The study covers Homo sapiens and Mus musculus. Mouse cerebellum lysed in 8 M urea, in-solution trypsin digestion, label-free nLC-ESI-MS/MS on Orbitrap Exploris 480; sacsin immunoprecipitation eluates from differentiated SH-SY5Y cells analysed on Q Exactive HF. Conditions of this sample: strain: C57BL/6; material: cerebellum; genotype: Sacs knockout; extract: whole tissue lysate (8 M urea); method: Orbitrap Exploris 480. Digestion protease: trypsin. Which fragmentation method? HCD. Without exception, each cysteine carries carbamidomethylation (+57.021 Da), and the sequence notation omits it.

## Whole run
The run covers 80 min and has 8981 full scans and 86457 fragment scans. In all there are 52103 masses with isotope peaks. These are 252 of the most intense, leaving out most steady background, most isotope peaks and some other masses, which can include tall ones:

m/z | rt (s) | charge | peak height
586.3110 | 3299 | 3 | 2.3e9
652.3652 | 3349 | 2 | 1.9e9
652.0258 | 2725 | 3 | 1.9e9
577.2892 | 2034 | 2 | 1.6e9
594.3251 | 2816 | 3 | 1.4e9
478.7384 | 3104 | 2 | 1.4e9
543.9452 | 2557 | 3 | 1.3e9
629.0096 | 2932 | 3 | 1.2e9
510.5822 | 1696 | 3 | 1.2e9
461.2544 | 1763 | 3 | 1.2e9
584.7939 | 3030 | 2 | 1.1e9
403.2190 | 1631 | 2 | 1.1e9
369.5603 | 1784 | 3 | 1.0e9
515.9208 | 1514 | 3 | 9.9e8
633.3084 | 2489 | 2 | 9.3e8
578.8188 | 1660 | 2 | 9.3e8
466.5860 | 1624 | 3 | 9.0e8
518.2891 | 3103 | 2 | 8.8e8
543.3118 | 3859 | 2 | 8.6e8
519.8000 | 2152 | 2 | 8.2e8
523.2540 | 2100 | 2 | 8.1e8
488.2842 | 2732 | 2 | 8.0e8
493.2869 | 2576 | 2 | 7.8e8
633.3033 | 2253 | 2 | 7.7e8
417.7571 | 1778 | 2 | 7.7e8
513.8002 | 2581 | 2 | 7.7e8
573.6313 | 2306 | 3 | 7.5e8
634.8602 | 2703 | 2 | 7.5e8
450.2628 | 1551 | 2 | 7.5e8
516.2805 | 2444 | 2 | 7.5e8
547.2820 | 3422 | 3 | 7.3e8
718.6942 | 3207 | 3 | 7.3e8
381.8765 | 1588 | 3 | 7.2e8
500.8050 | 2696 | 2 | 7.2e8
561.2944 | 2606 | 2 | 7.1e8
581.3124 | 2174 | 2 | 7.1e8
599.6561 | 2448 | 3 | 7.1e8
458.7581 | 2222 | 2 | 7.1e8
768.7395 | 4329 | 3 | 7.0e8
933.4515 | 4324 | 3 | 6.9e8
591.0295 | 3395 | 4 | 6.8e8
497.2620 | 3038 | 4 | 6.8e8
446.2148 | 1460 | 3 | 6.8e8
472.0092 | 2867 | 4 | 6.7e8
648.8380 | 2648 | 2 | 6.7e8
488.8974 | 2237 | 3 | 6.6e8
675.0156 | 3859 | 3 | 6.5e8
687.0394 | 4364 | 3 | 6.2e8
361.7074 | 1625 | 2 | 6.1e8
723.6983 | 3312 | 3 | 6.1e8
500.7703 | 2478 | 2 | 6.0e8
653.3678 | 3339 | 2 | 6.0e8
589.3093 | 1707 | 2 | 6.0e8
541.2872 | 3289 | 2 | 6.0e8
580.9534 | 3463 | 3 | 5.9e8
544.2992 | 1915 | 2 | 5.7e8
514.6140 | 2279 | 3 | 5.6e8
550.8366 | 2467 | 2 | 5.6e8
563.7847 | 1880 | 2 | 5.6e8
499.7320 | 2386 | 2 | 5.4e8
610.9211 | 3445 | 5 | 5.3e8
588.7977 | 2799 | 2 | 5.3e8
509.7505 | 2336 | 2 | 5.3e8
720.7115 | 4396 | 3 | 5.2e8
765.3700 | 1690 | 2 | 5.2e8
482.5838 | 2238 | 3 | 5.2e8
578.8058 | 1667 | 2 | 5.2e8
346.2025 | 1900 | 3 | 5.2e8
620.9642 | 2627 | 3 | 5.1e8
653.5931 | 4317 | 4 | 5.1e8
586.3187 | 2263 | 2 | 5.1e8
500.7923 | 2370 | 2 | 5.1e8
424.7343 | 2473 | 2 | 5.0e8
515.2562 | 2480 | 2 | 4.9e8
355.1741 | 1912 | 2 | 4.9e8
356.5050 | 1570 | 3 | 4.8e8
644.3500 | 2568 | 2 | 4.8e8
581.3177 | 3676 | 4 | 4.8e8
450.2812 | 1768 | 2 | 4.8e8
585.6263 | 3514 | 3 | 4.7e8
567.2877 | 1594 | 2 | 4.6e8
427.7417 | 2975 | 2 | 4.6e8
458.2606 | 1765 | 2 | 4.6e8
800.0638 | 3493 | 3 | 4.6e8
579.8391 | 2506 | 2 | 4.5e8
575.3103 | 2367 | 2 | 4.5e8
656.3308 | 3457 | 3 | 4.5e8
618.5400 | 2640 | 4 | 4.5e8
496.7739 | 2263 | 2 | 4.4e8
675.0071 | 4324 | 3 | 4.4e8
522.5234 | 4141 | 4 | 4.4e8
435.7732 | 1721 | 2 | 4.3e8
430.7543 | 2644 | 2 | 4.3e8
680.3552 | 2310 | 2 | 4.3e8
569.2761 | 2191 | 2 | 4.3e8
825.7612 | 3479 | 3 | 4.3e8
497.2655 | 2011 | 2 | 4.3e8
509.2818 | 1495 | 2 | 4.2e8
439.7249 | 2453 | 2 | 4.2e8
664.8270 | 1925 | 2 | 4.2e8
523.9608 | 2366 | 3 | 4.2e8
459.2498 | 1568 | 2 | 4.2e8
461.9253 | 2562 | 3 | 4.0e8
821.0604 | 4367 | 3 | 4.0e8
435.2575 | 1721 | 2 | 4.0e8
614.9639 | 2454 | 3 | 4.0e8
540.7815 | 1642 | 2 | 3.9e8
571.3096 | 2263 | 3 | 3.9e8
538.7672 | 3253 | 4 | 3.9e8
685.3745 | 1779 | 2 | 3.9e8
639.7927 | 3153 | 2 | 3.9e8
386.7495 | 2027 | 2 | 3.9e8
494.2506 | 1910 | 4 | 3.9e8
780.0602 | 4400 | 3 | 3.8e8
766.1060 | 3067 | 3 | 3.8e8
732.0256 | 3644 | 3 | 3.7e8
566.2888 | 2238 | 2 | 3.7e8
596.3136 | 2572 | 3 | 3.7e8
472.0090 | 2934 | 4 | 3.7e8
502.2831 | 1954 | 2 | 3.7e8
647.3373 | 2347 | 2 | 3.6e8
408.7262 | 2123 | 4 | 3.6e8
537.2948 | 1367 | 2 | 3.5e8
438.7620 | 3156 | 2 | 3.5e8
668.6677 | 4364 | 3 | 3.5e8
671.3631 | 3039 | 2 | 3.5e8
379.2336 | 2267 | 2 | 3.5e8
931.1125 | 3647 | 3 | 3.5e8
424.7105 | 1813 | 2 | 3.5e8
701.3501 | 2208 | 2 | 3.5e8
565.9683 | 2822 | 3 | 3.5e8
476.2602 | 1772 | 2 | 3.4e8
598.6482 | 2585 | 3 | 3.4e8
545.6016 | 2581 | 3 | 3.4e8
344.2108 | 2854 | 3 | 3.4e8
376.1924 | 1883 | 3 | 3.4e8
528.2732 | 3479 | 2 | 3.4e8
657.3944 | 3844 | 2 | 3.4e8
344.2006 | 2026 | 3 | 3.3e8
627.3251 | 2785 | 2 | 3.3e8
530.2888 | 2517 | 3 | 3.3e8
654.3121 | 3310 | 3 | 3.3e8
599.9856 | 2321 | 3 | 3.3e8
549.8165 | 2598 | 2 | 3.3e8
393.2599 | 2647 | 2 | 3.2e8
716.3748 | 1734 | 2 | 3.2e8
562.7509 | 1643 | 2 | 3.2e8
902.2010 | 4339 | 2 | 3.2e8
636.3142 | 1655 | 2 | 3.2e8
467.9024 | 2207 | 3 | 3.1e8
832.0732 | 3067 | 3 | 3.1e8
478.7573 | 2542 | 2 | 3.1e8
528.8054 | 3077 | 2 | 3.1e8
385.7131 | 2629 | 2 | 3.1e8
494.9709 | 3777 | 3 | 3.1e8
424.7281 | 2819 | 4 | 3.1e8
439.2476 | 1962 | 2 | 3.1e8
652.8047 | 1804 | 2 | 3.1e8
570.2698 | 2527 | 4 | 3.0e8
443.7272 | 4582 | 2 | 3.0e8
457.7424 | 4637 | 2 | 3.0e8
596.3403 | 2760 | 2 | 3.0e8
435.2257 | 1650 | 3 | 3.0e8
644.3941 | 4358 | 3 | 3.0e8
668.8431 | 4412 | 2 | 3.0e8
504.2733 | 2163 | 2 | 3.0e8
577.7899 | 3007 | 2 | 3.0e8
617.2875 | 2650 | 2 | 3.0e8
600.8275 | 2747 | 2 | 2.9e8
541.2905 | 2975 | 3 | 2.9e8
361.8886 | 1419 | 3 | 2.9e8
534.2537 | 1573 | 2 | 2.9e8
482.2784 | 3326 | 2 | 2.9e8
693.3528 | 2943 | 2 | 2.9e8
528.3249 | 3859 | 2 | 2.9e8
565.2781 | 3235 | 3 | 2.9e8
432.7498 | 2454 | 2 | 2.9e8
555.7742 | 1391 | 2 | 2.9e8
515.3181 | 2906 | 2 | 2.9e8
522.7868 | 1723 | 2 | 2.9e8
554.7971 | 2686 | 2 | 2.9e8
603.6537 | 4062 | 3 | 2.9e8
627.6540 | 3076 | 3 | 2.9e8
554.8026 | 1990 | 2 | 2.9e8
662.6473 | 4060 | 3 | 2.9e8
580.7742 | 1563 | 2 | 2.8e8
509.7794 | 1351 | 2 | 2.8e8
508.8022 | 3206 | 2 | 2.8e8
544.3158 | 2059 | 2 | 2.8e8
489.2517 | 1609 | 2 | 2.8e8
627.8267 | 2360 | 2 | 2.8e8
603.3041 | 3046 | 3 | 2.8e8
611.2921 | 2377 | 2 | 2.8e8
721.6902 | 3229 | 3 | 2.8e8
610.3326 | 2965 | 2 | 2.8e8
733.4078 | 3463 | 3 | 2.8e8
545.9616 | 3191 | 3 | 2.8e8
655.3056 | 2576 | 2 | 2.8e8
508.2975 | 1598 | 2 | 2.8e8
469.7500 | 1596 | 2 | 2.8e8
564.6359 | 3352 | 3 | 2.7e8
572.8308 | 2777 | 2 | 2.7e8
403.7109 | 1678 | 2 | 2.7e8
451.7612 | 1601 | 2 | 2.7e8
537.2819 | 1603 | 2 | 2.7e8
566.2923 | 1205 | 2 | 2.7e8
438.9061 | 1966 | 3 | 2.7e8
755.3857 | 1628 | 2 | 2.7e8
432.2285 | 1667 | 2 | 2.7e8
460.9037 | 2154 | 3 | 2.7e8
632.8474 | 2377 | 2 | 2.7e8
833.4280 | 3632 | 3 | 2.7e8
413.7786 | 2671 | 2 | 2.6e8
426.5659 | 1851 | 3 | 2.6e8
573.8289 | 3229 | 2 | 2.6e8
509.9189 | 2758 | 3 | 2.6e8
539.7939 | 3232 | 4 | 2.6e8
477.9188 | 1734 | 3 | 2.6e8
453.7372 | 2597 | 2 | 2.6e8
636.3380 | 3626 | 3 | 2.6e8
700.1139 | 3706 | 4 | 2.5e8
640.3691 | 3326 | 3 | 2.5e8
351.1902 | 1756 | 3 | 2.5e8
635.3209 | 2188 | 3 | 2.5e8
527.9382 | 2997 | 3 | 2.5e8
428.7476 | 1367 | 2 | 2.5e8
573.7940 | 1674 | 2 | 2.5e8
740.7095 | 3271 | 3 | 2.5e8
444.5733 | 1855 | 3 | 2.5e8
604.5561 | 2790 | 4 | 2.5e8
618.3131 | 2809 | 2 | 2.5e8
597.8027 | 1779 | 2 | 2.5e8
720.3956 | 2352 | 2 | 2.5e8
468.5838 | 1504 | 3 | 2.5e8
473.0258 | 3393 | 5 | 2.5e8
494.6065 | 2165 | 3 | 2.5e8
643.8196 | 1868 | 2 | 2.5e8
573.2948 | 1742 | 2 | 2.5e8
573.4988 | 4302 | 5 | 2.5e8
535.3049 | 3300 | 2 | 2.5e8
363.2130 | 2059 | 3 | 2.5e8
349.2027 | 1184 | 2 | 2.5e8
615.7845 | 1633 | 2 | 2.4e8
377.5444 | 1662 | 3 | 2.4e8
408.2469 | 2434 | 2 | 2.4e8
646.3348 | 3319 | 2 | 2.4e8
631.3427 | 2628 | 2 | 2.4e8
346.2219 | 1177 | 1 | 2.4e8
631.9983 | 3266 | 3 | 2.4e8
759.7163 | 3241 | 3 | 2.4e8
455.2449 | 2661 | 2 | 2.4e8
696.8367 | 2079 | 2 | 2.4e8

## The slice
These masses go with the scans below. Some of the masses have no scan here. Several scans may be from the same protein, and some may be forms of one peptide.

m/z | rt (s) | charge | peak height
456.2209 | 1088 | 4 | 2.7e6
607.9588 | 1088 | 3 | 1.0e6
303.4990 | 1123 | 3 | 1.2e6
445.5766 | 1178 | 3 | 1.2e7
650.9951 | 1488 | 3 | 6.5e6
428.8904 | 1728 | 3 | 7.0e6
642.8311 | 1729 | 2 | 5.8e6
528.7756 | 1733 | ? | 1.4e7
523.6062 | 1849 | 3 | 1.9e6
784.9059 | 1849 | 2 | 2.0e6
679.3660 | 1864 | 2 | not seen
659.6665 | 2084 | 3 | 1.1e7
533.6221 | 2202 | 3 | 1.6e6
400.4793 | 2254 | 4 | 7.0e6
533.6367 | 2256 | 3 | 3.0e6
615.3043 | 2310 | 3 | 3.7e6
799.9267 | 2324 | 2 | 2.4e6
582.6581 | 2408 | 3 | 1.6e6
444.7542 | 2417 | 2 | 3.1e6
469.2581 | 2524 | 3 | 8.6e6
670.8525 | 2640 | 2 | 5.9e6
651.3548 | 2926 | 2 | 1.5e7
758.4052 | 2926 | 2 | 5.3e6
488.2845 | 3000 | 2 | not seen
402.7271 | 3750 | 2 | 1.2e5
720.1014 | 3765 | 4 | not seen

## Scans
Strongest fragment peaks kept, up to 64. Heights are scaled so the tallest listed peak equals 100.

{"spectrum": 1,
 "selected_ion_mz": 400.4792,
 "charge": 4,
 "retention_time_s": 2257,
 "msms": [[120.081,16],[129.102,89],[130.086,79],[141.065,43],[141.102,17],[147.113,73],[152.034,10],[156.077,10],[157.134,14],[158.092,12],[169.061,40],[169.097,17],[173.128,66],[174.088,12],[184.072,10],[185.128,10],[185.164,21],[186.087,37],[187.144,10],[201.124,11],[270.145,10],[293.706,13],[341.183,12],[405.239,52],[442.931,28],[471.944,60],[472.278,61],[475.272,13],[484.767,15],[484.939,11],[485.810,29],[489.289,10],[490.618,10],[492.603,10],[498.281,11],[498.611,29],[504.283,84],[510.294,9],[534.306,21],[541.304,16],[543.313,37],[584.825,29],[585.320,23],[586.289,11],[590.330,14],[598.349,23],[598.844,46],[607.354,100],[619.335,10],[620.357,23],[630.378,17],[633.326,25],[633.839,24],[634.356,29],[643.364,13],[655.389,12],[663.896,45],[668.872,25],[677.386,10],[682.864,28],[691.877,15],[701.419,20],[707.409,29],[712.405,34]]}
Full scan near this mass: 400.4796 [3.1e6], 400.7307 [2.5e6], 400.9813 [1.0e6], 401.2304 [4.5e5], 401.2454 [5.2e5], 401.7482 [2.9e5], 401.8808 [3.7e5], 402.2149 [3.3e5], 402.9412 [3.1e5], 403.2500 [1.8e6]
Assignment: ANSLQDRIDRLAVK
Reliability: 99%
Protein: Actin-binding protein WASF3 (Wasf3, Q8VHI6)
Ion assignments: y10++ = 607.354, y1-H2O+ = 129.102, y1-NH3+ = 130.086, y1+ = 147.113, internal-SL-CO = 173.128, y12+++ iso1 = 472.278, y12+++ = 471.944, y10+++ = 405.239, y10-NH3++ = 598.844, y11++ = 663.896, b2-NH3+ = 169.061, b2+ = 186.087, y12++ = 707.409, y8++ = 485.810, y11+++ = 442.931, b11-NH3++ = 633.326, y10-H2O++ = 598.349, internal-LA-CO = 157.134, y5++ = 293.706, a2+ = 158.092, y11-NH3++ = 655.389, b13+++ = 484.939, internal-SL = 201.124, internal-LA = 185.128

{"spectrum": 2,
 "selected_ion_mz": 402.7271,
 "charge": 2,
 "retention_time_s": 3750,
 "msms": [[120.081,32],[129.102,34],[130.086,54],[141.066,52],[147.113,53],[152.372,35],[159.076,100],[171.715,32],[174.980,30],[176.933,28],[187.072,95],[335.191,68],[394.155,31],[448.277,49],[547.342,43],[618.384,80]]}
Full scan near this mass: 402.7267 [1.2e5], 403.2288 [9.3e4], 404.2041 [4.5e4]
Assignment: GEAVISTK
Reliability: 50%
Other candidates: GEAVLSTK (confidence 50%)
Protein: Alpha-internexin (Ina, P46660)
Ion assignments, taking the likeliest candidate: a2+ = 159.076, b2+ = 187.072, y6+ = 618.384, y3+ = 335.191, y1-NH3+ = 130.086, y1+ = 147.113, y4+ = 448.277, y5+ = 547.342, y1-H2O+ = 129.102

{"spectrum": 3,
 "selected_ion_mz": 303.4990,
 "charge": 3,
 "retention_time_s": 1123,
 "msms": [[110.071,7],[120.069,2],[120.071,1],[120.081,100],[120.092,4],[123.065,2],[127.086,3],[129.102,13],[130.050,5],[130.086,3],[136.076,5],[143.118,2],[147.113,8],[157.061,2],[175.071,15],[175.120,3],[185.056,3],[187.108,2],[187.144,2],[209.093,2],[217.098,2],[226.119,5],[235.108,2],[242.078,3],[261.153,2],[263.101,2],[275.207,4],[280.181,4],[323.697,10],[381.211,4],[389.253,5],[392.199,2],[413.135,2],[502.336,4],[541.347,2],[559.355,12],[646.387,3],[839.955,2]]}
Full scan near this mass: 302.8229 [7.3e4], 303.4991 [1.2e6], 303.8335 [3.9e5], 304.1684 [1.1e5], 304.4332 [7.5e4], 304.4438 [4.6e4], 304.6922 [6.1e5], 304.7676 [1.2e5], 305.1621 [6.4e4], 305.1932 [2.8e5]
Assignment: FDSGLNKK
Reliability: 99%
Protein: Sodium/potassium-transporting ATPase subunit beta-3 (Atp1b3, P97370)
Ion assignments: immonium F = 120.081, y1-H2O+ = 129.102, y5+ = 559.355, y6++ = 323.697, y1+ = 147.113, y3+ = 389.253, y5++ = 280.181, y7++ = 381.211, y4+ = 502.336, y2+ = 275.207, y1-NH3+ = 130.086, y6+ = 646.387, a2+ = 235.108, b2+ = 263.101

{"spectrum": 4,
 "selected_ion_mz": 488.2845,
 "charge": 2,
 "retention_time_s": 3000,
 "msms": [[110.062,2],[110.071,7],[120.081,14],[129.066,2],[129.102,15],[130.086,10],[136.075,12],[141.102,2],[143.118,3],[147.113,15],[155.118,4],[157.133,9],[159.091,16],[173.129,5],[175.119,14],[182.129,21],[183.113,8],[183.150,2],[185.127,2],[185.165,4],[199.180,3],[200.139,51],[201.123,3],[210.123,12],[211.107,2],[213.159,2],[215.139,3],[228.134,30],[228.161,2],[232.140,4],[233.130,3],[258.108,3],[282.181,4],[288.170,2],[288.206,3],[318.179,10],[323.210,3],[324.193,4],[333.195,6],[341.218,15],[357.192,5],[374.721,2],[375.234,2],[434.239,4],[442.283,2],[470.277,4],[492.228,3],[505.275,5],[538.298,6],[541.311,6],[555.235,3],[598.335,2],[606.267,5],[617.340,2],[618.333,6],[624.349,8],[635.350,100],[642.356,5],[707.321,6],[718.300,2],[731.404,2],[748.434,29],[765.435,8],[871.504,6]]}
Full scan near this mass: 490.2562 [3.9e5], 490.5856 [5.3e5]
Assignment: NLLPYSLR
Reliability: 99%
Protein: Intermembrane lipid transfer protein VPS13C (Vps13c, Q8BX70)
Ion assignments: y5+ = 635.350, a2+ = 200.139, b2+ = 228.134, y6+ = 748.434, b3+ = 341.218, y1+ = 175.119, immonium Y = 136.075, b2-H2O+ = 210.123, y5++ = 318.179, internal-SL-H2O = 183.113, y4+ = 538.298, internal-SL-CO = 173.129, b3-NH3+ = 324.193, internal-SL = 201.123, y2+ = 288.206, b3-H2O+ = 323.210, y3+ = 375.234, y6++ = 374.721, y5-H2O+ = 617.340, y6-NH3+ = 731.404, b2-NH3+ = 211.107

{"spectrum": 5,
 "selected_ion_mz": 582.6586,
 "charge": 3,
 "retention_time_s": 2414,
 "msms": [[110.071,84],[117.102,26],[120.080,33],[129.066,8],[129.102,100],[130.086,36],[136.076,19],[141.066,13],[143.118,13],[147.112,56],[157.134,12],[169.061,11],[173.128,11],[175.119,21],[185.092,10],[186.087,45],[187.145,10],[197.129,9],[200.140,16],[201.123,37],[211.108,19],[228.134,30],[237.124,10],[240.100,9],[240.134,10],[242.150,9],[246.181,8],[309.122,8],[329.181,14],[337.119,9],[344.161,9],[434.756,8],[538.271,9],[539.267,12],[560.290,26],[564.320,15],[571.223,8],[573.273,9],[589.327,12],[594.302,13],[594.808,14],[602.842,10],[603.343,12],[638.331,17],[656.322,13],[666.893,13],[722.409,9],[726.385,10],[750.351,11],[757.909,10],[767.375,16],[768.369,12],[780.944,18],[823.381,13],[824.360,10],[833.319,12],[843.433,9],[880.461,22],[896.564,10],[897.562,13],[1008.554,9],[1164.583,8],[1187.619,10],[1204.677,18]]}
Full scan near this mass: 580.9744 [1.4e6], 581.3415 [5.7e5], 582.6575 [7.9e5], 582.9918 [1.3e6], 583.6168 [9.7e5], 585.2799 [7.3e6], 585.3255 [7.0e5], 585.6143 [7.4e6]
Assignment: ANVEKPVKLEVFNMK
Reliability: 99%
Protein: Golgi reassembly-stacking protein 1 (Gorasp1, Q91X51)
Ion assignments: y1-H2O+ = 129.102, y1+ = 147.112, b2+ = 186.087, y1-NH3+ = 130.086, immonium F = 120.080, y7+ = 880.461, y13++ = 780.944, y10+ = 1204.677, y5+ = 638.331, y6+ = 767.375, y11++ = 666.893, y10++ iso1 = 603.343, y4+ = 539.267, y6-NH3+ = 750.351, b2-NH3+ = 169.061, y10++ = 602.842, y8+ = 1008.554, y12-H2O++ = 722.409

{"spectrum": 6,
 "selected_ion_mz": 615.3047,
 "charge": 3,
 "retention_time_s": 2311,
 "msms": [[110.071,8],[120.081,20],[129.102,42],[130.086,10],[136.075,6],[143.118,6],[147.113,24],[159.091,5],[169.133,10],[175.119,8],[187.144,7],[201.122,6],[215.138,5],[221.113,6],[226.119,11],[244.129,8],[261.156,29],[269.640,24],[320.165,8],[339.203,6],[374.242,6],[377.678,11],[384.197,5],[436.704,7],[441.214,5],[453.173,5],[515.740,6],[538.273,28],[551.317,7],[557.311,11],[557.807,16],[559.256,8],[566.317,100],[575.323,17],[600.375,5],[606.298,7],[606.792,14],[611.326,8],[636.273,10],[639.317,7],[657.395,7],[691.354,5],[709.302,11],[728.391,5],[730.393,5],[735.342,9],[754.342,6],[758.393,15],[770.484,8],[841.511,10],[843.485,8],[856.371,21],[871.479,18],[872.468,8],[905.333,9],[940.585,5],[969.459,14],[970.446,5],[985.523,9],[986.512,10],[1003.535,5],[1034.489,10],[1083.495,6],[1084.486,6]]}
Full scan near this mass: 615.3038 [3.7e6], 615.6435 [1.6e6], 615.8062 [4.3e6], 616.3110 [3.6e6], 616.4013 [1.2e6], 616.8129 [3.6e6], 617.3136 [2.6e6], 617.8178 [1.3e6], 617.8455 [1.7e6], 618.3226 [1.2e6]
Assignment: LMRYHSVSTETPHER selected as M+1
Reliability: 40%
Protein: TBC1 domain family member 1 (Tbc1d1, Q60949), if the peptide is right
Ion assignments: y4+ = 538.273, y4++ = 269.640, y5++ = 320.165, immonium H = 110.071, y1+ = 175.119, y5+ = 639.317, immonium Y = 136.075, b3++ = 201.122, y3++ = 221.113, y3+ = 441.214

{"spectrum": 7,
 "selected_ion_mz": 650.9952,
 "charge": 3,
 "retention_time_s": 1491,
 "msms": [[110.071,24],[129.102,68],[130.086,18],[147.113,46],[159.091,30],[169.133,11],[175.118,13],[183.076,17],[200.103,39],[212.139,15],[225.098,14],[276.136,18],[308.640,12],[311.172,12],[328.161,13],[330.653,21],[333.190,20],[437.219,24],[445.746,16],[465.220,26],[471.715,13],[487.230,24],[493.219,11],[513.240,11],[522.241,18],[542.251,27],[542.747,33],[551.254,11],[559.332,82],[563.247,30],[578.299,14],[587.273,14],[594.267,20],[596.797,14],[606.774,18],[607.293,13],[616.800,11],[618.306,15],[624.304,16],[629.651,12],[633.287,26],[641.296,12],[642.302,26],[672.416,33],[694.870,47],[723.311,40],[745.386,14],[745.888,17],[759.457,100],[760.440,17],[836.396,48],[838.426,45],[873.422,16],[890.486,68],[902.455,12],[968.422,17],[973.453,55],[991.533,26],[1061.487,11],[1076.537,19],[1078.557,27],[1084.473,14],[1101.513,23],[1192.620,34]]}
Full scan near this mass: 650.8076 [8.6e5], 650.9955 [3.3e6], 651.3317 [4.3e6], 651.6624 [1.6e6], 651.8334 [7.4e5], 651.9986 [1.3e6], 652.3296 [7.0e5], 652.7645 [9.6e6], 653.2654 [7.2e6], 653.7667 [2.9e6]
Assignment: M[+15.9949]KGETPVNSTMSIGQARK
Reliability: 99%
Protein: Guanine nucleotide-binding protein G(I)/G(S)/G(O) subunit gamma-3 (Gng3, P63216)
Ion assignments: y7+ = 759.457, y5+ = 559.332, y1-H2O+ = 129.102, y8+ = 890.486, y13++ = 694.870, y1+ = 147.113, y16++ = 838.426, internal-QA = 200.103, y11+ = 1192.620, y6+ = 672.416, b5+ = 563.247, y10+ = 1078.557, y9+ = 991.533, b6-H2O+ = 642.302, b6++ = 330.653, b2+ = 276.136, b10-H2O++ = 522.241, y1-NH3+ = 130.086, y14++ iso1 = 745.888, b8+ = 873.422, y8++ = 445.746, b2-CH4SO+ = 212.139, y11++ = 596.797, y14++ = 745.386, b9-H2O++ = 471.715, internal-PVN = 311.172, y17++ = 902.455, b10+ = 1061.487

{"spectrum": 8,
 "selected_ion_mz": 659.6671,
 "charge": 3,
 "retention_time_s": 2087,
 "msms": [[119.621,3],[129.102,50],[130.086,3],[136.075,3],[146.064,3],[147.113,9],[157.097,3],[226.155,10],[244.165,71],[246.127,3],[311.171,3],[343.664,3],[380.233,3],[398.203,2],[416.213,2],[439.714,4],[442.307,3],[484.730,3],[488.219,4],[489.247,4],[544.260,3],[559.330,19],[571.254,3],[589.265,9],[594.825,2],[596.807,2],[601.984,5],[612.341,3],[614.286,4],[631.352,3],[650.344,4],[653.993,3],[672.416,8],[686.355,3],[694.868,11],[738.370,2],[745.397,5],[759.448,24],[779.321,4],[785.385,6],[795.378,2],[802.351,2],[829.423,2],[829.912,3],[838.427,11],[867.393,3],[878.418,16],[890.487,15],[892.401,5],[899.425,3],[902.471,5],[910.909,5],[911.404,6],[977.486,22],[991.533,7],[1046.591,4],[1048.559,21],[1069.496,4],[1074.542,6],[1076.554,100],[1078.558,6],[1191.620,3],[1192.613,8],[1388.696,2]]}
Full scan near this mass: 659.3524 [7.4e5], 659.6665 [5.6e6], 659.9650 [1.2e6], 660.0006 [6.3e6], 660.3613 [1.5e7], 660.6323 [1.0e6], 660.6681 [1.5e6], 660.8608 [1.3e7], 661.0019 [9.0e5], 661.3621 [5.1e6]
Compared with scan 7, this peptide measures about 26.02 Da heavier. Recurring here: that scan's y9+, y10+, y11+, y11++, y13++, y14++, y16++ and y17++. Shifted by that mass, divided by the ion's charge: that scan's b5+ to 589.265, b6++ to 343.664, b8+ to 899.425.
Assignment: [+42.0106]-MKGETPVNSTMSIGQARK
Reliability: 99%
Protein: Guanine nucleotide-binding protein G(I)/G(S)/G(O) subunit gamma-3 (Gng3, P63216)
Ion assignments: y1-H2O+ = 129.102, y7+ = 759.448, y5+ = 559.330, y8+ = 890.487, y16++ = 838.427, y13++ = 694.868, b5+ = 589.265, y1+ = 147.113, y6+ = 672.416, y11+ = 1192.613, y9+ = 991.533, b7+ = 785.385, y10+ = 1078.558, y17+++ = 601.984, y17++ = 902.471, y14++ = 745.397, b10-H2O+ = 1069.496, b4+ = 488.219, y1-NH3+ = 130.086, b5-H2O+ = 571.254, y7++ = 380.233, b9-H2O++ = 484.730, a1+ = 146.064, b10++ = 544.260, b8+ = 899.425, y13-NH3++ = 686.355, b6++ = 343.664, parent-NH3+++ = 653.993, y16-NH3++ = 829.912, internal-PVN = 311.171, internal-PVNS = 398.203, y11++ = 596.807, y16-H2O++ = 829.423, internal-KGET = 416.213

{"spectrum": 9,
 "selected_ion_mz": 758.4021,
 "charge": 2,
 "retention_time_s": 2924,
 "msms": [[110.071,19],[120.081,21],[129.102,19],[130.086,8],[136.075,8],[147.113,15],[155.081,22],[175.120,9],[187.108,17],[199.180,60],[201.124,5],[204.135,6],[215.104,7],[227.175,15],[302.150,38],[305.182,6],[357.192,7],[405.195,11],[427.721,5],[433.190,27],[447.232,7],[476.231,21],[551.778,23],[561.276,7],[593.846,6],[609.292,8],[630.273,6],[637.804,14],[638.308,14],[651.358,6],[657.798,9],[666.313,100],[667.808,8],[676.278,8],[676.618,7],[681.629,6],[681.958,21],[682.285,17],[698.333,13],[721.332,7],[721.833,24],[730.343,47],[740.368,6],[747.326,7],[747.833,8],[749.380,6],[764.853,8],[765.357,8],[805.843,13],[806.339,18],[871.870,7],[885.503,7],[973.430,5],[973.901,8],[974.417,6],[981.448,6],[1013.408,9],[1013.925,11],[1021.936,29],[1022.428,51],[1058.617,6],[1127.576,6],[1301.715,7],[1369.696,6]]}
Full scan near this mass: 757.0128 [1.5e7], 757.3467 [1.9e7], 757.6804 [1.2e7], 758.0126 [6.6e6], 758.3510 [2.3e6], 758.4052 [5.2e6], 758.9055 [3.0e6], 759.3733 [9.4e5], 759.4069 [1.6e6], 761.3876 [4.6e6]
Assignment: DVDGATLARLDLEK
Reliability: 90%
Protein: Alpha-internexin (Ina, P46660)
Ion assignments: y1-H2O+ = 129.102, a2+ = 187.108, y1+ = 147.113, y1-NH3+ = 130.086, y12+ = 1301.715, b2+ = 215.104, b11+ = 1127.576, y12++ = 651.358, y9+ = 1058.617, b13+ = 1369.696, y11++ = 593.846

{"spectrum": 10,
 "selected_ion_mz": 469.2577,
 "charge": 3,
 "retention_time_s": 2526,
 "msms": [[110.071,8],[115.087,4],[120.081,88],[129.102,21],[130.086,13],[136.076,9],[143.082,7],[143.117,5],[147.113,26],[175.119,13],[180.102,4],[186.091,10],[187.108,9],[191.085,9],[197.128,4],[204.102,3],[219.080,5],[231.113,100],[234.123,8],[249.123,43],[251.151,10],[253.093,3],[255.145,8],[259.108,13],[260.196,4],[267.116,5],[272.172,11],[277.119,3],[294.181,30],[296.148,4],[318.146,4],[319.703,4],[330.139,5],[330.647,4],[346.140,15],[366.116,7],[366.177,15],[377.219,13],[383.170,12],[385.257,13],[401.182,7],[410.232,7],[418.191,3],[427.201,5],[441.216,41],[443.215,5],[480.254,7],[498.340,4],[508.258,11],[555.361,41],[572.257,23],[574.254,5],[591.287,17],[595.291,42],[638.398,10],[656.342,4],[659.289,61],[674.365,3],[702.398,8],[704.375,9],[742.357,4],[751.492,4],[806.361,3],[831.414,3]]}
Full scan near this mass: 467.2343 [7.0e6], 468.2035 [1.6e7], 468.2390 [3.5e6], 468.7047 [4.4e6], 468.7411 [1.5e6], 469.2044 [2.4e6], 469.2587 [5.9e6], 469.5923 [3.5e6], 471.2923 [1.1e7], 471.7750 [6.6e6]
Assignment: LHDPQLM[+15.9949]GIIPR
Reliability: 99%
Protein: Kinesin heavy chain isoform 5C (Kif5c, P28738) (or a close relative)
Ion assignments: y5+ = 555.361, b5+ = 591.287, b3+ = 366.177, y1+ = 175.119, y3+ = 385.257, y2+ = 272.172, y6-CH4SO+ = 638.398, b2+ = 251.151, b6+ = 704.375, y6+ = 702.398, y2-NH3+ = 255.145, immonium H = 110.071, y4+ = 498.340, b5++ = 296.148
Likely co-fragmented peptide: EFSMM[+15.9949]FK/2 at m/z 468.20, with y1+ = 147.113, b2+ = 277.119, y2+ = 294.181, y3+ = 441.216, y4+ = 572.257, y5+ = 659.289, y6+ = 806.361

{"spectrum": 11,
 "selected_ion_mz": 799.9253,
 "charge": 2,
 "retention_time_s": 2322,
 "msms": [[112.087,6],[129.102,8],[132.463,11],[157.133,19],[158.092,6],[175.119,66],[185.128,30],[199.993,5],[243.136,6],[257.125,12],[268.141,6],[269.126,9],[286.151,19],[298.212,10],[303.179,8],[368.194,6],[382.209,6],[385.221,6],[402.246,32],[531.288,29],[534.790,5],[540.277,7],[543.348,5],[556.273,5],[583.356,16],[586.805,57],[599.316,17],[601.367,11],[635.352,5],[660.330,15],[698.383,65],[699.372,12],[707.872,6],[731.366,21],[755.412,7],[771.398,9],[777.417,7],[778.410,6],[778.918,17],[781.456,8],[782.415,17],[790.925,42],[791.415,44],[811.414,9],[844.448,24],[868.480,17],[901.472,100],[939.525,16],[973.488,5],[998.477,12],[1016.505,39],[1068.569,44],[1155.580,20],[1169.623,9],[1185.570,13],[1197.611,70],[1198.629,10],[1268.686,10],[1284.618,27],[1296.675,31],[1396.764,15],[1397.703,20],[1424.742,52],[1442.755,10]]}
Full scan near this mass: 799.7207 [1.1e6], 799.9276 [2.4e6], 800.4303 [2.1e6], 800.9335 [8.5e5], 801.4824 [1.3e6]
Assignment: ALLERDGLAEEVQR
Reliability: 99%
Protein: Alpha-internexin (Ina, P46660)
Ion assignments: y8+ = 901.472, b11+ = 1197.611, y1+ = 175.119, b6+ = 698.383, y10++ = 586.805, b13+ = 1424.742, b10+ = 1068.569, parent-NH3++ = 791.415, parent-H2O++ = 790.925, y9+ = 1016.505, y3+ = 402.246, b12+ = 1296.675, b2+ = 185.128, y4+ = 531.288, y11-NH3+ = 1284.618, y7+ = 844.448, y6+ = 731.366, y10-NH3+ = 1155.580, y12-NH3+ = 1397.703, a2+ = 157.133, y2-NH3+ = 286.151, b8+ = 868.480, b11++ = 599.316, b9+ = 939.525, b5+ = 583.356, y5+ = 660.330, y9-H2O+ = 998.477, b3+ = 298.212, a12+ = 1268.686, a11+ = 1169.623, y2+ = 303.179, b7+ = 755.412, immonium R-NH3 = 112.087, internal-LE = 243.136, y1-NH3+ = 158.092, y3-NH3+ = 385.221, y12++ = 707.872, b10++ = 534.790

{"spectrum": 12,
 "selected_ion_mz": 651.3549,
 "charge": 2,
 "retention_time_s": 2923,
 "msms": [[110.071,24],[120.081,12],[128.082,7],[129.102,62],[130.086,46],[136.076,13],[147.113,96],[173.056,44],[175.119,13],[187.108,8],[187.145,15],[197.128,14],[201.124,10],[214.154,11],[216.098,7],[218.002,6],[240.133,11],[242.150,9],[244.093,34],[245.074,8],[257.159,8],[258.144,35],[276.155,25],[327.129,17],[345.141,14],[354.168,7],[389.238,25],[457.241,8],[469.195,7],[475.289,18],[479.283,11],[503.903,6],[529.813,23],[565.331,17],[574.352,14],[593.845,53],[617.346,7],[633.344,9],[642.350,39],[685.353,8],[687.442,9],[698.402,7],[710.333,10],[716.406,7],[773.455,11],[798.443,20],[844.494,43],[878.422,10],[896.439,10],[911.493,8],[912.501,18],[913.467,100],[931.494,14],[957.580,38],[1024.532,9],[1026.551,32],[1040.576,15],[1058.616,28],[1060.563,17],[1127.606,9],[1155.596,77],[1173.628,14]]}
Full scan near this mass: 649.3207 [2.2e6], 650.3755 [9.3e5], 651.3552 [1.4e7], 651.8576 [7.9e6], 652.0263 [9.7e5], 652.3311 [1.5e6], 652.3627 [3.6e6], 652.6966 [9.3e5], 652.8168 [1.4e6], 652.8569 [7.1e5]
Against scan 9, the neutral mass is about 214.09 Da lighter. The two peak together, so the shorter may have broken off the longer in the ion source. Shared peaks include scan 9's y1+, y9+ and y11++. Shifted by that mass: that scan's b11+ to 913.467 (b9+ here), b13+ to 1155.596 (b11+ here).
Assignment: DGATLARLDLEK
Reliability: 99%
Protein: Alpha-internexin (Ina, P46660)
Ion assignments: b9+ = 913.467, y1+ = 147.113, b11+ = 1155.596, y1-H2O+ = 129.102, y11++ = 593.845, y1-NH3+ = 130.086, b2+ = 173.056, y7+ = 844.494, parent-H2O++ = 642.350, y8+ = 957.580, y2-H2O+ = 258.144, b3+ = 244.093, b10+ = 1026.551, y9+ = 1058.616, y3+ = 389.238, y2+ = 276.155, y9++ = 529.813, b8+ = 798.443, b4-H2O+ = 327.129, y10++ = 565.331, b4+ = 345.141, y6+ = 773.455, y8++ = 479.283, b9-NH3+ = 896.439, a11+ = 1127.606, b7+ = 685.353, b9++ = 457.241, a3+ = 216.098, y5+ = 617.346

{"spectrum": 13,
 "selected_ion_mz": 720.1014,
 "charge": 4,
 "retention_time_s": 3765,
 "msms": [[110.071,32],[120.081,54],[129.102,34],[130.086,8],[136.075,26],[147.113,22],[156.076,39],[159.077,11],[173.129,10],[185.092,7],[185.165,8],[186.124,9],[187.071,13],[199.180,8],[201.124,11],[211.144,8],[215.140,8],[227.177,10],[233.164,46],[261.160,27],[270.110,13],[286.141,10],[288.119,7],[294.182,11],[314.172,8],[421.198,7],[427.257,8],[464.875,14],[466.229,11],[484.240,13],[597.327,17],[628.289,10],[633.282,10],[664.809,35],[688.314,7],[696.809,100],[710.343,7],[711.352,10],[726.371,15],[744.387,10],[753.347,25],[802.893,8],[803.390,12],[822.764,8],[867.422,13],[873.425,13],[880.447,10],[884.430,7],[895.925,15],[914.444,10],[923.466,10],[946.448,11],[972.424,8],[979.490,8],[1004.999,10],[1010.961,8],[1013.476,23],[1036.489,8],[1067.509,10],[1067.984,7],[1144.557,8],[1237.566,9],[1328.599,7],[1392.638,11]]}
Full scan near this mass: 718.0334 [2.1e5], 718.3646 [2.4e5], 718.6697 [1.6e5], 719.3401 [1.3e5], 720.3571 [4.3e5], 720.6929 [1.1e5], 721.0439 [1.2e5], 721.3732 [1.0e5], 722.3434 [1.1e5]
Assignment: IFPGDTILETGEVIPPM[+15.9949]RDFPDQHH
Reliability: 99%
Protein: NADH dehydrogenase [ubiquinone] 1 beta subcomplex subunit 6 (Ndufb6, Q3UIU2)
Ion assignments: y11++ = 696.809, immonium F = 120.081, a2+ = 233.164, y1+ = 156.076, y11-CH4SO++ = 664.809, immonium H = 110.071, b2+ = 261.160, y12++ = 753.347, internal-PGDTIL = 597.327, b7-H2O+ = 726.371, y15++ = 895.925, y11+++ = 464.875, y14++ = 867.422, internal-PGDTI = 484.240, internal-GE = 187.071, internal-PGD = 270.110, y13++ iso1 = 803.390, y11+ = 1392.638, y16++ = 946.448, internal-TG = 159.077, y16-CH4SO++ = 914.444, internal-GEV = 286.141, b7+ = 744.387, internal-IL = 227.177, y18++ = 1067.509, y5+ = 633.282, y13++ = 802.893, internal-IL-CO = 199.180, internal-TI = 215.140, y17++ = 1010.961, internal-IP = 211.144, y3+ = 421.198, internal-ETG = 288.119

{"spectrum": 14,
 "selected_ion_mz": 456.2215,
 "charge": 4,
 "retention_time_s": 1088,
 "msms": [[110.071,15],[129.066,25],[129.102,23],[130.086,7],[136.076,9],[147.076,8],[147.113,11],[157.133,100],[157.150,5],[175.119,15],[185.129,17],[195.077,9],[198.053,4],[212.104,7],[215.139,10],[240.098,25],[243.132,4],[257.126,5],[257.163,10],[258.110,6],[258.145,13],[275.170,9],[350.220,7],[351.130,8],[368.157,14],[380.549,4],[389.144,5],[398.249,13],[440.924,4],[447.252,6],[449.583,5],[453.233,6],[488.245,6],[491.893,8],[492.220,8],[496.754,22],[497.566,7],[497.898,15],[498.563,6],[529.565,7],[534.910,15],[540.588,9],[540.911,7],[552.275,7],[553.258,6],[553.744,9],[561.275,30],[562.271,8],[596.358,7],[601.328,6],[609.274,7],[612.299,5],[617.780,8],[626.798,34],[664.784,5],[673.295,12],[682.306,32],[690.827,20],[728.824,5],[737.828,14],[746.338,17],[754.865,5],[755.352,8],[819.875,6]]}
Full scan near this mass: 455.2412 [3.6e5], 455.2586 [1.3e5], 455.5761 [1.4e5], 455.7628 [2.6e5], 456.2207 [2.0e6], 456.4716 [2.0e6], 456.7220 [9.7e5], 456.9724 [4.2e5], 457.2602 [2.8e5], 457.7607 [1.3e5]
Assignment: ALEQQMESHREAHQK
Reliability: 99%
Protein: Kinesin heavy chain isoform 5C (Kif5c, P28738)
Ion assignments: a2+ = 157.133, y10++ = 626.798, y11-NH3++ = 682.306, y9++ = 561.275, internal-EQ-H2O = 240.098, y1-H2O+ = 129.102, y8++ = 496.754, y11++ = 690.827, b2+ = 185.129, y12-NH3++ = 746.338, immonium H = 110.071, y2-NH3+ = 258.145, y1+ = 147.113, y2-H2O+ = 257.163, internal-LE-CO = 215.139, y2+ = 275.170, y10-H2O++ = 617.780, b5-H2O+ = 552.275, y1-NH3+ = 130.086, internal-EQ = 258.110, y8-NH3++ = 488.245, y7++ = 453.233, b5-NH3+ = 553.258, y5+ = 612.299, y12++ = 754.865, internal-QQ = 257.126, internal-LE = 243.132

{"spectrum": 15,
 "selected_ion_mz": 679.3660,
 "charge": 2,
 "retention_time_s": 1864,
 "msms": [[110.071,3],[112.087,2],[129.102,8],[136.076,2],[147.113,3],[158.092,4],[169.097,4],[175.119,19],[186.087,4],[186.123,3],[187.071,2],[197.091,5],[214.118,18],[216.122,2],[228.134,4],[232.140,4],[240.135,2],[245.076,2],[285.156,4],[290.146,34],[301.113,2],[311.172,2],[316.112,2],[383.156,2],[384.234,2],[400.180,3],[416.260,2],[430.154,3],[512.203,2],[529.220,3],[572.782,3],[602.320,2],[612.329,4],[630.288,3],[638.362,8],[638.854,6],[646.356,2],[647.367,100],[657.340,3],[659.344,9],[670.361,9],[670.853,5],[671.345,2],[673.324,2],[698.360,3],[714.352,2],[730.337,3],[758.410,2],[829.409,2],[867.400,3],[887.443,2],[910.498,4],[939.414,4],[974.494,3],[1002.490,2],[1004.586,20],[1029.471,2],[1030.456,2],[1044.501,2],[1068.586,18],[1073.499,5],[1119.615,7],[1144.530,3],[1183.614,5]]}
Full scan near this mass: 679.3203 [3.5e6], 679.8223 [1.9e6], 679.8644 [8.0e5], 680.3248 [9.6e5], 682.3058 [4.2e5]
Assignment: QVRPM[+15.9949]LLVDDR
Reliability: 90%
Protein: Haloacid dehalogenase-like hydrolase domain-containing protein 2 (Hdhd2, Q3UGR5)
Ion assignments: parent-CH4SO++ = 647.367, y2+ = 290.146, b9-CH4SO+ = 1004.586, y1+ = 175.119, b9+ = 1068.586, parent-H2O++ = 670.361, b10-CH4SO+ = 1119.615, parent-NH3++ = 670.853, b10+ = 1183.614, y8-CH4SO+ = 910.498, y1-NH3+ = 158.092, b2+ = 228.134, y8+ = 974.494, b3+ = 384.234, immonium R-NH3 = 112.087

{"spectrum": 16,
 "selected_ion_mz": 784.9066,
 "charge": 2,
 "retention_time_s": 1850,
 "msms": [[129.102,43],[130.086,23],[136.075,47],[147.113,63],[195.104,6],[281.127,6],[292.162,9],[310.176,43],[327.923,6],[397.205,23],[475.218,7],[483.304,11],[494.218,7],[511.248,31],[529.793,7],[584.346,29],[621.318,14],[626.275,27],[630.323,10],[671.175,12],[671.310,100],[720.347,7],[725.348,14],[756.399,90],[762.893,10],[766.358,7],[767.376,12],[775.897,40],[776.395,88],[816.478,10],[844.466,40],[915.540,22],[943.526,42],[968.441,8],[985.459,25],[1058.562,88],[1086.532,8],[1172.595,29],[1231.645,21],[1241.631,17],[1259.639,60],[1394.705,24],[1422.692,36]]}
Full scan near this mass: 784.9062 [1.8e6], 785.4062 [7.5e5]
Assignment: RLVNTPYVDNSYK
Reliability: 99%
Protein: Serine beta-lactamase-like protein LACTB, mitochondrial (Lactb, Q9EP89)
Ion assignments: b9+ = 1058.562, parent-NH3++ = 776.395, y1+ = 147.113, b11+ = 1259.639, immonium Y = 136.075, y1-H2O+ = 129.102, y2+ = 310.176, b8+ = 943.526, parent-H2O++ = 775.897, b7+ = 844.466, b12+ = 1422.692, y4+ = 511.248, b10+ = 1172.595, b5+ = 584.346, y5+ = 626.275, y8+ = 985.459, y12-H2O+ = 1394.705, y1-NH3+ = 130.086, y3+ = 397.205, a8+ = 915.540, a11+ = 1231.645, b11-H2O+ = 1241.631, y6+ = 725.348, b11-H2O++ = 621.318, b4+ = 483.304, b11++ = 630.323, y2-H2O+ = 292.162, y8-NH3+ = 968.441, b9++ = 529.793, y4-NH3+ = 494.218, internal-PYVD = 475.218

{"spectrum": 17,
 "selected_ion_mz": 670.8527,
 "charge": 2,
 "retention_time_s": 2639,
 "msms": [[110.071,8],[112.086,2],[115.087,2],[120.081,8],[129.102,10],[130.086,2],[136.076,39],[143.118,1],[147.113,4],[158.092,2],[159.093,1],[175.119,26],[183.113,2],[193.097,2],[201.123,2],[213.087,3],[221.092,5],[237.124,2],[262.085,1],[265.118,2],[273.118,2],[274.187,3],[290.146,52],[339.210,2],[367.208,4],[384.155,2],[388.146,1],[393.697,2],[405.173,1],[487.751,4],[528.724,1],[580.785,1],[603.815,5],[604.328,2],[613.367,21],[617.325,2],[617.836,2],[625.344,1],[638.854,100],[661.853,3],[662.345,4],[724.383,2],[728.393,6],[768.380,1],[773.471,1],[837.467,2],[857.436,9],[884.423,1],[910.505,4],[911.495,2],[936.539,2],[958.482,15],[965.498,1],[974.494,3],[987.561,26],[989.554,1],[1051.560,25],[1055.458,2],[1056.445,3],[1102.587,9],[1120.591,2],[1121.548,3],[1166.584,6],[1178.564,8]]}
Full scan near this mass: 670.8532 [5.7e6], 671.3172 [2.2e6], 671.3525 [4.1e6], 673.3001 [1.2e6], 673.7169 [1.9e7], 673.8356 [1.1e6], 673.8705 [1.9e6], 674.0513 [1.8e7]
Against scan 15, this peptide measures about 17.03 Da lighter. Shared peaks include that scan's y1+, y2+ and y8+. Shifted by that mass: scan 15's b3+ to 367.208, b9+ to 1051.560, b10+ to 1166.584.
Assignment: [-17.0265]-QVRPM[+15.9949]LLVDDR
Reliability: 99%
Protein: Haloacid dehalogenase-like hydrolase domain-containing protein 2 (Hdhd2, Q3UGR5)
Ion assignments: parent-CH4SO++ = 638.854, y2+ = 290.146, y1+ = 175.119, b9-CH4SO+ = 987.561, b9+ = 1051.560, b10-CH4SO+ = 1102.587, b10+ = 1166.584, b3+ = 367.208, y8-CH4SO+ = 910.505, parent-NH3++ = 662.345, y8++ = 487.751, y8+ = 974.494, parent-H2O++ = 661.853, b7+ = 837.467, immonium R-NH3 = 112.086, y2-NH3+ = 273.118, y1-NH3+ = 158.092, b2-H2O+ = 193.097, b8+ = 936.539, a3+ = 339.210, y5+ = 617.325, a2+ = 183.113, b6+ = 724.383, y3+ = 405.173, y3-NH3+ = 388.146, b7-CH4SO+ = 773.471
Likely co-fragmented peptide: YGYTEDPLEVR/2 at m/z 671.32, with b2+ = 221.092, y2+ = 274.187, b3+ = 384.155, y5+ = 613.367, y6+ = 728.393, y7+ = 857.436, y8+ = 958.482, y9+ = 1121.548, y10+ = 1178.564

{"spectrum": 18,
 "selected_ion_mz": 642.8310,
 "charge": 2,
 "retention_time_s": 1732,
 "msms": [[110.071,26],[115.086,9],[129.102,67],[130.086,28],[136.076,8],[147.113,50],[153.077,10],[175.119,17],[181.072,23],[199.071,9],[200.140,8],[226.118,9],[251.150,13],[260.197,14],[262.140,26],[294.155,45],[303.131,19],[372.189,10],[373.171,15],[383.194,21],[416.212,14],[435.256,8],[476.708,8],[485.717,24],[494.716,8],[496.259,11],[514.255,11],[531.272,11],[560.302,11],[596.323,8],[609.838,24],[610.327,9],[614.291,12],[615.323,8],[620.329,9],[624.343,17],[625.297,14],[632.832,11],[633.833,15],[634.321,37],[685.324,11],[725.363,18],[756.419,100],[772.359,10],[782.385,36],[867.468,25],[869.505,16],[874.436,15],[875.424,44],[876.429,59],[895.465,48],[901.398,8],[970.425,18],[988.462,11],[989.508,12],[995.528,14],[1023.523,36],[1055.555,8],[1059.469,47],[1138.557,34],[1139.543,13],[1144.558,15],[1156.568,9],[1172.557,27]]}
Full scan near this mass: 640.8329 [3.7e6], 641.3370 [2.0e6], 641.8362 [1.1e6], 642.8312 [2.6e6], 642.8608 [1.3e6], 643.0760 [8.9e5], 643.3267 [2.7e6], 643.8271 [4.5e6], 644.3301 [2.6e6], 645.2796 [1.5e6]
Assignment: RLYYEGLQDK
Reliability: 99%
Protein: Hepatocyte growth factor-regulated tyrosine kinase substrate (Hgs, Q99LI8)
Ion assignments: y1-H2O+ = 129.102, y1+ = 147.113, b7+ = 895.465, parent-NH3++ = 634.321, b6+ = 782.385, b8+ = 1023.523, b9+ = 1138.557, y1-NH3+ = 130.086, y2+ = 262.140, a7+ = 867.468, b5+ = 725.363, parent-H2O++ = 633.833, y3-NH3+ = 373.171, a8+ = 995.528, y5+ = 560.302, y3-H2O+ = 372.189, immonium Y = 136.076, b4+ = 596.323

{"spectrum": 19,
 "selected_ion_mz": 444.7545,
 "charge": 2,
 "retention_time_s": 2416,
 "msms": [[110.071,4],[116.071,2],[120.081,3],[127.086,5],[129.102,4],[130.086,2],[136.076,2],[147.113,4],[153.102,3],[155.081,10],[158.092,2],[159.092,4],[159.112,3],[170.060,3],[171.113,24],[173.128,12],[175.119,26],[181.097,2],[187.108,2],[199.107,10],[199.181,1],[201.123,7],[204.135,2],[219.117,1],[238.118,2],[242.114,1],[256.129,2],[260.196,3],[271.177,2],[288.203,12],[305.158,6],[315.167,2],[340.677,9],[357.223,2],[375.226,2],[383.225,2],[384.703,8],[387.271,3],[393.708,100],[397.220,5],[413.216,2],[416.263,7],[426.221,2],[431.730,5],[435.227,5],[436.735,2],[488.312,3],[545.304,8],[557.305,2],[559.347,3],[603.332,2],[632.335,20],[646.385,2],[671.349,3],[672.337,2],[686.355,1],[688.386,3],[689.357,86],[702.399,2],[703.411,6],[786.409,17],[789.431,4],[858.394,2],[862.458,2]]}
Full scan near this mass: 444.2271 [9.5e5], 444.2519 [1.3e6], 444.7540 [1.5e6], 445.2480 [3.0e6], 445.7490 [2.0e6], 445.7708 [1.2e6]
Assignment: VSVDIDLK
Reliability: 90%
Protein: Intermembrane lipid transfer protein VPS13C (Vps13c, Q8BX70)
Ion assignments: y7+ = 789.431, y1-H2O+ = 129.102, y1+ = 147.113, y2+ = 260.196, a2+ = 159.112, y4+ = 488.312, y6+ = 702.399, y1-NH3+ = 130.086, b2+ = 187.108, y5+ = 603.332, y3+ = 375.226

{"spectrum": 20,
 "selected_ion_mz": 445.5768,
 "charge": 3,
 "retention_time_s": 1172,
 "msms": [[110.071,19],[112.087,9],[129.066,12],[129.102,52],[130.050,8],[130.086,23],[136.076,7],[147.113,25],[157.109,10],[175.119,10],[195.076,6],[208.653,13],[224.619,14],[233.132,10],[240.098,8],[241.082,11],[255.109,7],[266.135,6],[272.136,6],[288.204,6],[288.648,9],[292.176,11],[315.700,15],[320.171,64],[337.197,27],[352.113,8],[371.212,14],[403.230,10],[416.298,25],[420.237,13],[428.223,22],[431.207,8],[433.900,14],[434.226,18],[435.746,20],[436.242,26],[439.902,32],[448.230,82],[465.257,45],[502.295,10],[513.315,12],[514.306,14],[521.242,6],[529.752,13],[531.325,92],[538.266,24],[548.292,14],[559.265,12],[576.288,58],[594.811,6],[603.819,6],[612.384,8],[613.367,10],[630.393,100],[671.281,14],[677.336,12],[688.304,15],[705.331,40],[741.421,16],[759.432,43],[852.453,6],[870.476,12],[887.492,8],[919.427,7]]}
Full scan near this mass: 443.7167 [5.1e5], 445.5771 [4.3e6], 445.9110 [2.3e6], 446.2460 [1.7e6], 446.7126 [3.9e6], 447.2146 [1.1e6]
Assignment: RYQQEVDRIK
Reliability: 99%
Protein: Kinesin heavy chain isoform 5C (Kif5c, P28738) (or a close relative)
Ion assignments: y5+ = 630.393, y4+ = 531.325, b3+ = 448.230, b2+ = 320.171, b4+ = 576.288, y1-H2O+ = 129.102, y6+ = 759.432, b5+ = 705.331, parent-NH3+++ = 439.902, y1+ = 147.113, y3+ = 416.298, b8++ = 538.266, y1-NH3+ = 130.086, y6-H2O+ = 741.421, y5++ = 315.700, b5-NH3+ = 688.304, a4+ = 548.292, y6-H2O++ = 371.212, b3++ = 224.619, b8-NH3++ = 529.752, y3++ = 208.653, a3+ = 420.237, y7-NH3+ = 870.476, y4-H2O+ = 513.315, b4-NH3+ = 559.265, a5+ = 677.336, a2+ = 292.176, y5-NH3+ = 613.367, b4++ = 288.648, immonium R-NH3 = 112.087, y7+ = 887.492, y5-H2O+ = 612.384, b3-NH3+ = 431.207, immonium Y = 136.076, b7+ = 919.427, internal-DR = 272.136, b9++ = 594.811

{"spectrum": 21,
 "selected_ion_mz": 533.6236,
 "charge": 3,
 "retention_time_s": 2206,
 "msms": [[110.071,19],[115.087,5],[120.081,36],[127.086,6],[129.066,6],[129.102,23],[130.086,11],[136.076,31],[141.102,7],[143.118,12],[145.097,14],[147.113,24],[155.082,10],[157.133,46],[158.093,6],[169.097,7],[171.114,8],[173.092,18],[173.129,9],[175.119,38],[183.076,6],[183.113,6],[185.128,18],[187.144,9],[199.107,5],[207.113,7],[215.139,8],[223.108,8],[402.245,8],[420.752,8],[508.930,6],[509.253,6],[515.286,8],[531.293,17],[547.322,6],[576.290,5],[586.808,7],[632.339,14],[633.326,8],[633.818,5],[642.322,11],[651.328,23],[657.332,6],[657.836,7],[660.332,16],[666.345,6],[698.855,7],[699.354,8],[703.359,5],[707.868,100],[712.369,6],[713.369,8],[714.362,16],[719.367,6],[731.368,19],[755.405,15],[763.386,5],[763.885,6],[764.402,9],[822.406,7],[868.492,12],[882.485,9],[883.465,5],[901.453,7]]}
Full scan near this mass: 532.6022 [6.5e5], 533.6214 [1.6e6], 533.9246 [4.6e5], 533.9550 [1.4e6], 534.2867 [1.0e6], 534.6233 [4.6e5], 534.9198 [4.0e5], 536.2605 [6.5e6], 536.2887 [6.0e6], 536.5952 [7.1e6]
Same neutral mass as scan 11, at another charge, but 2 min earlier. The peaks in common include that scan's b8+, y1+, y3+, y4+, y5+, y6+, y10++ and y12++.
Assignment: ALLERDGLAEEVQR
Reliability: 99%
Protein: Alpha-internexin (Ina, P46660)
Ion assignments: y12++ = 707.868, a2+ = 157.133, y1+ = 175.119, y11++ = 651.328, y6+ = 731.368, b2+ = 185.128, y4+ = 531.293, y5+ = 660.332, b7+ = 755.405, b8+ = 868.492, internal-GL-CO = 143.118, y5-H2O+ = 642.322, y13++ = 764.402, internal-GL = 171.114, y3+ = 402.245, y12-NH3++ = 699.354, y10++ = 586.808, y12-H2O++ = 698.855, y1-NH3+ = 158.093, y8-H2O+ = 883.465

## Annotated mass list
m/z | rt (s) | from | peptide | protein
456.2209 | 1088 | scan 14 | ALEQQMESHREAHQK | Kif5c
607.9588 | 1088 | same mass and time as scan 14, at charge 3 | ALEQQMESHREAHQK | Kif5c
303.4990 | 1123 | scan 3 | FDSGLNKK | Atp1b3
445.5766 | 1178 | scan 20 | RYQQEVDRIK | Kif5c (or a close relative)
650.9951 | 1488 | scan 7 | M[+15.9949]KGETPVNSTMSIGQARK | Gng3
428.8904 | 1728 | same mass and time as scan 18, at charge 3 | RLYYEGLQDK | Hgs
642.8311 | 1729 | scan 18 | RLYYEGLQDK | Hgs
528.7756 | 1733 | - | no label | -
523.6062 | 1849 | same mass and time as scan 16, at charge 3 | RLVNTPYVDNSYK | Lactb
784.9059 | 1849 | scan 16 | RLVNTPYVDNSYK | Lactb
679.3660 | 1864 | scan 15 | QVRPM[+15.9949]LLVDDR | Hdhd2
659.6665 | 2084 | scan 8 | [+42.0106]-MKGETPVNSTMSIGQARK | Gng3
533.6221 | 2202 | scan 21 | ALLERDGLAEEVQR | Ina
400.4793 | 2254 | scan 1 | ANSLQDRIDRLAVK | Wasf3
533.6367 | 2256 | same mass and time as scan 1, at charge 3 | ANSLQDRIDRLAVK | Wasf3
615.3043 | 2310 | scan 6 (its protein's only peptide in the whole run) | LMRYHSVSTETPHER selected as M+1 (only a guess) | Tbc1d1, if the peptide is right (rests on one peptide)
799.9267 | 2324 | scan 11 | ALLERDGLAEEVQR | Ina
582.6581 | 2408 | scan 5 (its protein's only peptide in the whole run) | ANVEKPVKLEVFNMK | Gorasp1 (rests on one peptide)
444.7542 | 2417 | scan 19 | VSVDIDLK | Vps13c
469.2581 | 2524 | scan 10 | LHDPQLM[+15.9949]GIIPR | Kif5c (or a close relative)
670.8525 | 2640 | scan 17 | [-17.0265]-QVRPM[+15.9949]LLVDDR | Hdhd2
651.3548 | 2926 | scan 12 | DGATLARLDLEK | Ina
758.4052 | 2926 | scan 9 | DVDGATLARLDLEK | Ina
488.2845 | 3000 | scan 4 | NLLPYSLR | Vps13c
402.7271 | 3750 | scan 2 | GEAVISTK (I or L uncertain) | Ina
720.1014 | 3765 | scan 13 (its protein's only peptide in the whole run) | IFPGDTILETGEVIPPM[+15.9949]RDFPDQHH | Ndufb6 (rests on one peptide)

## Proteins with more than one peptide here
- Scans 2, 9, 11, 12 and 21: 4 peptides of Alpha-internexin (Ina, P46660). These scans cover residues 164-177, 202-215 and 477-484 of its 501 residues.
- Scans 4 and 19: 2 peptides of Intermembrane lipid transfer protein VPS13C (Vps13c, Q8BX70). These scans cover residues 1237-1244 and 2669-2676 of its 3748 residues.
- Scans 10, 14 and 20: 3 peptides of Kinesin heavy chain isoform 5C (Kif5c, P28738). These scans cover residues 100-111, 701-715 and 895-904 of its 956 residues. 2 of the peptides could also come from a close relative.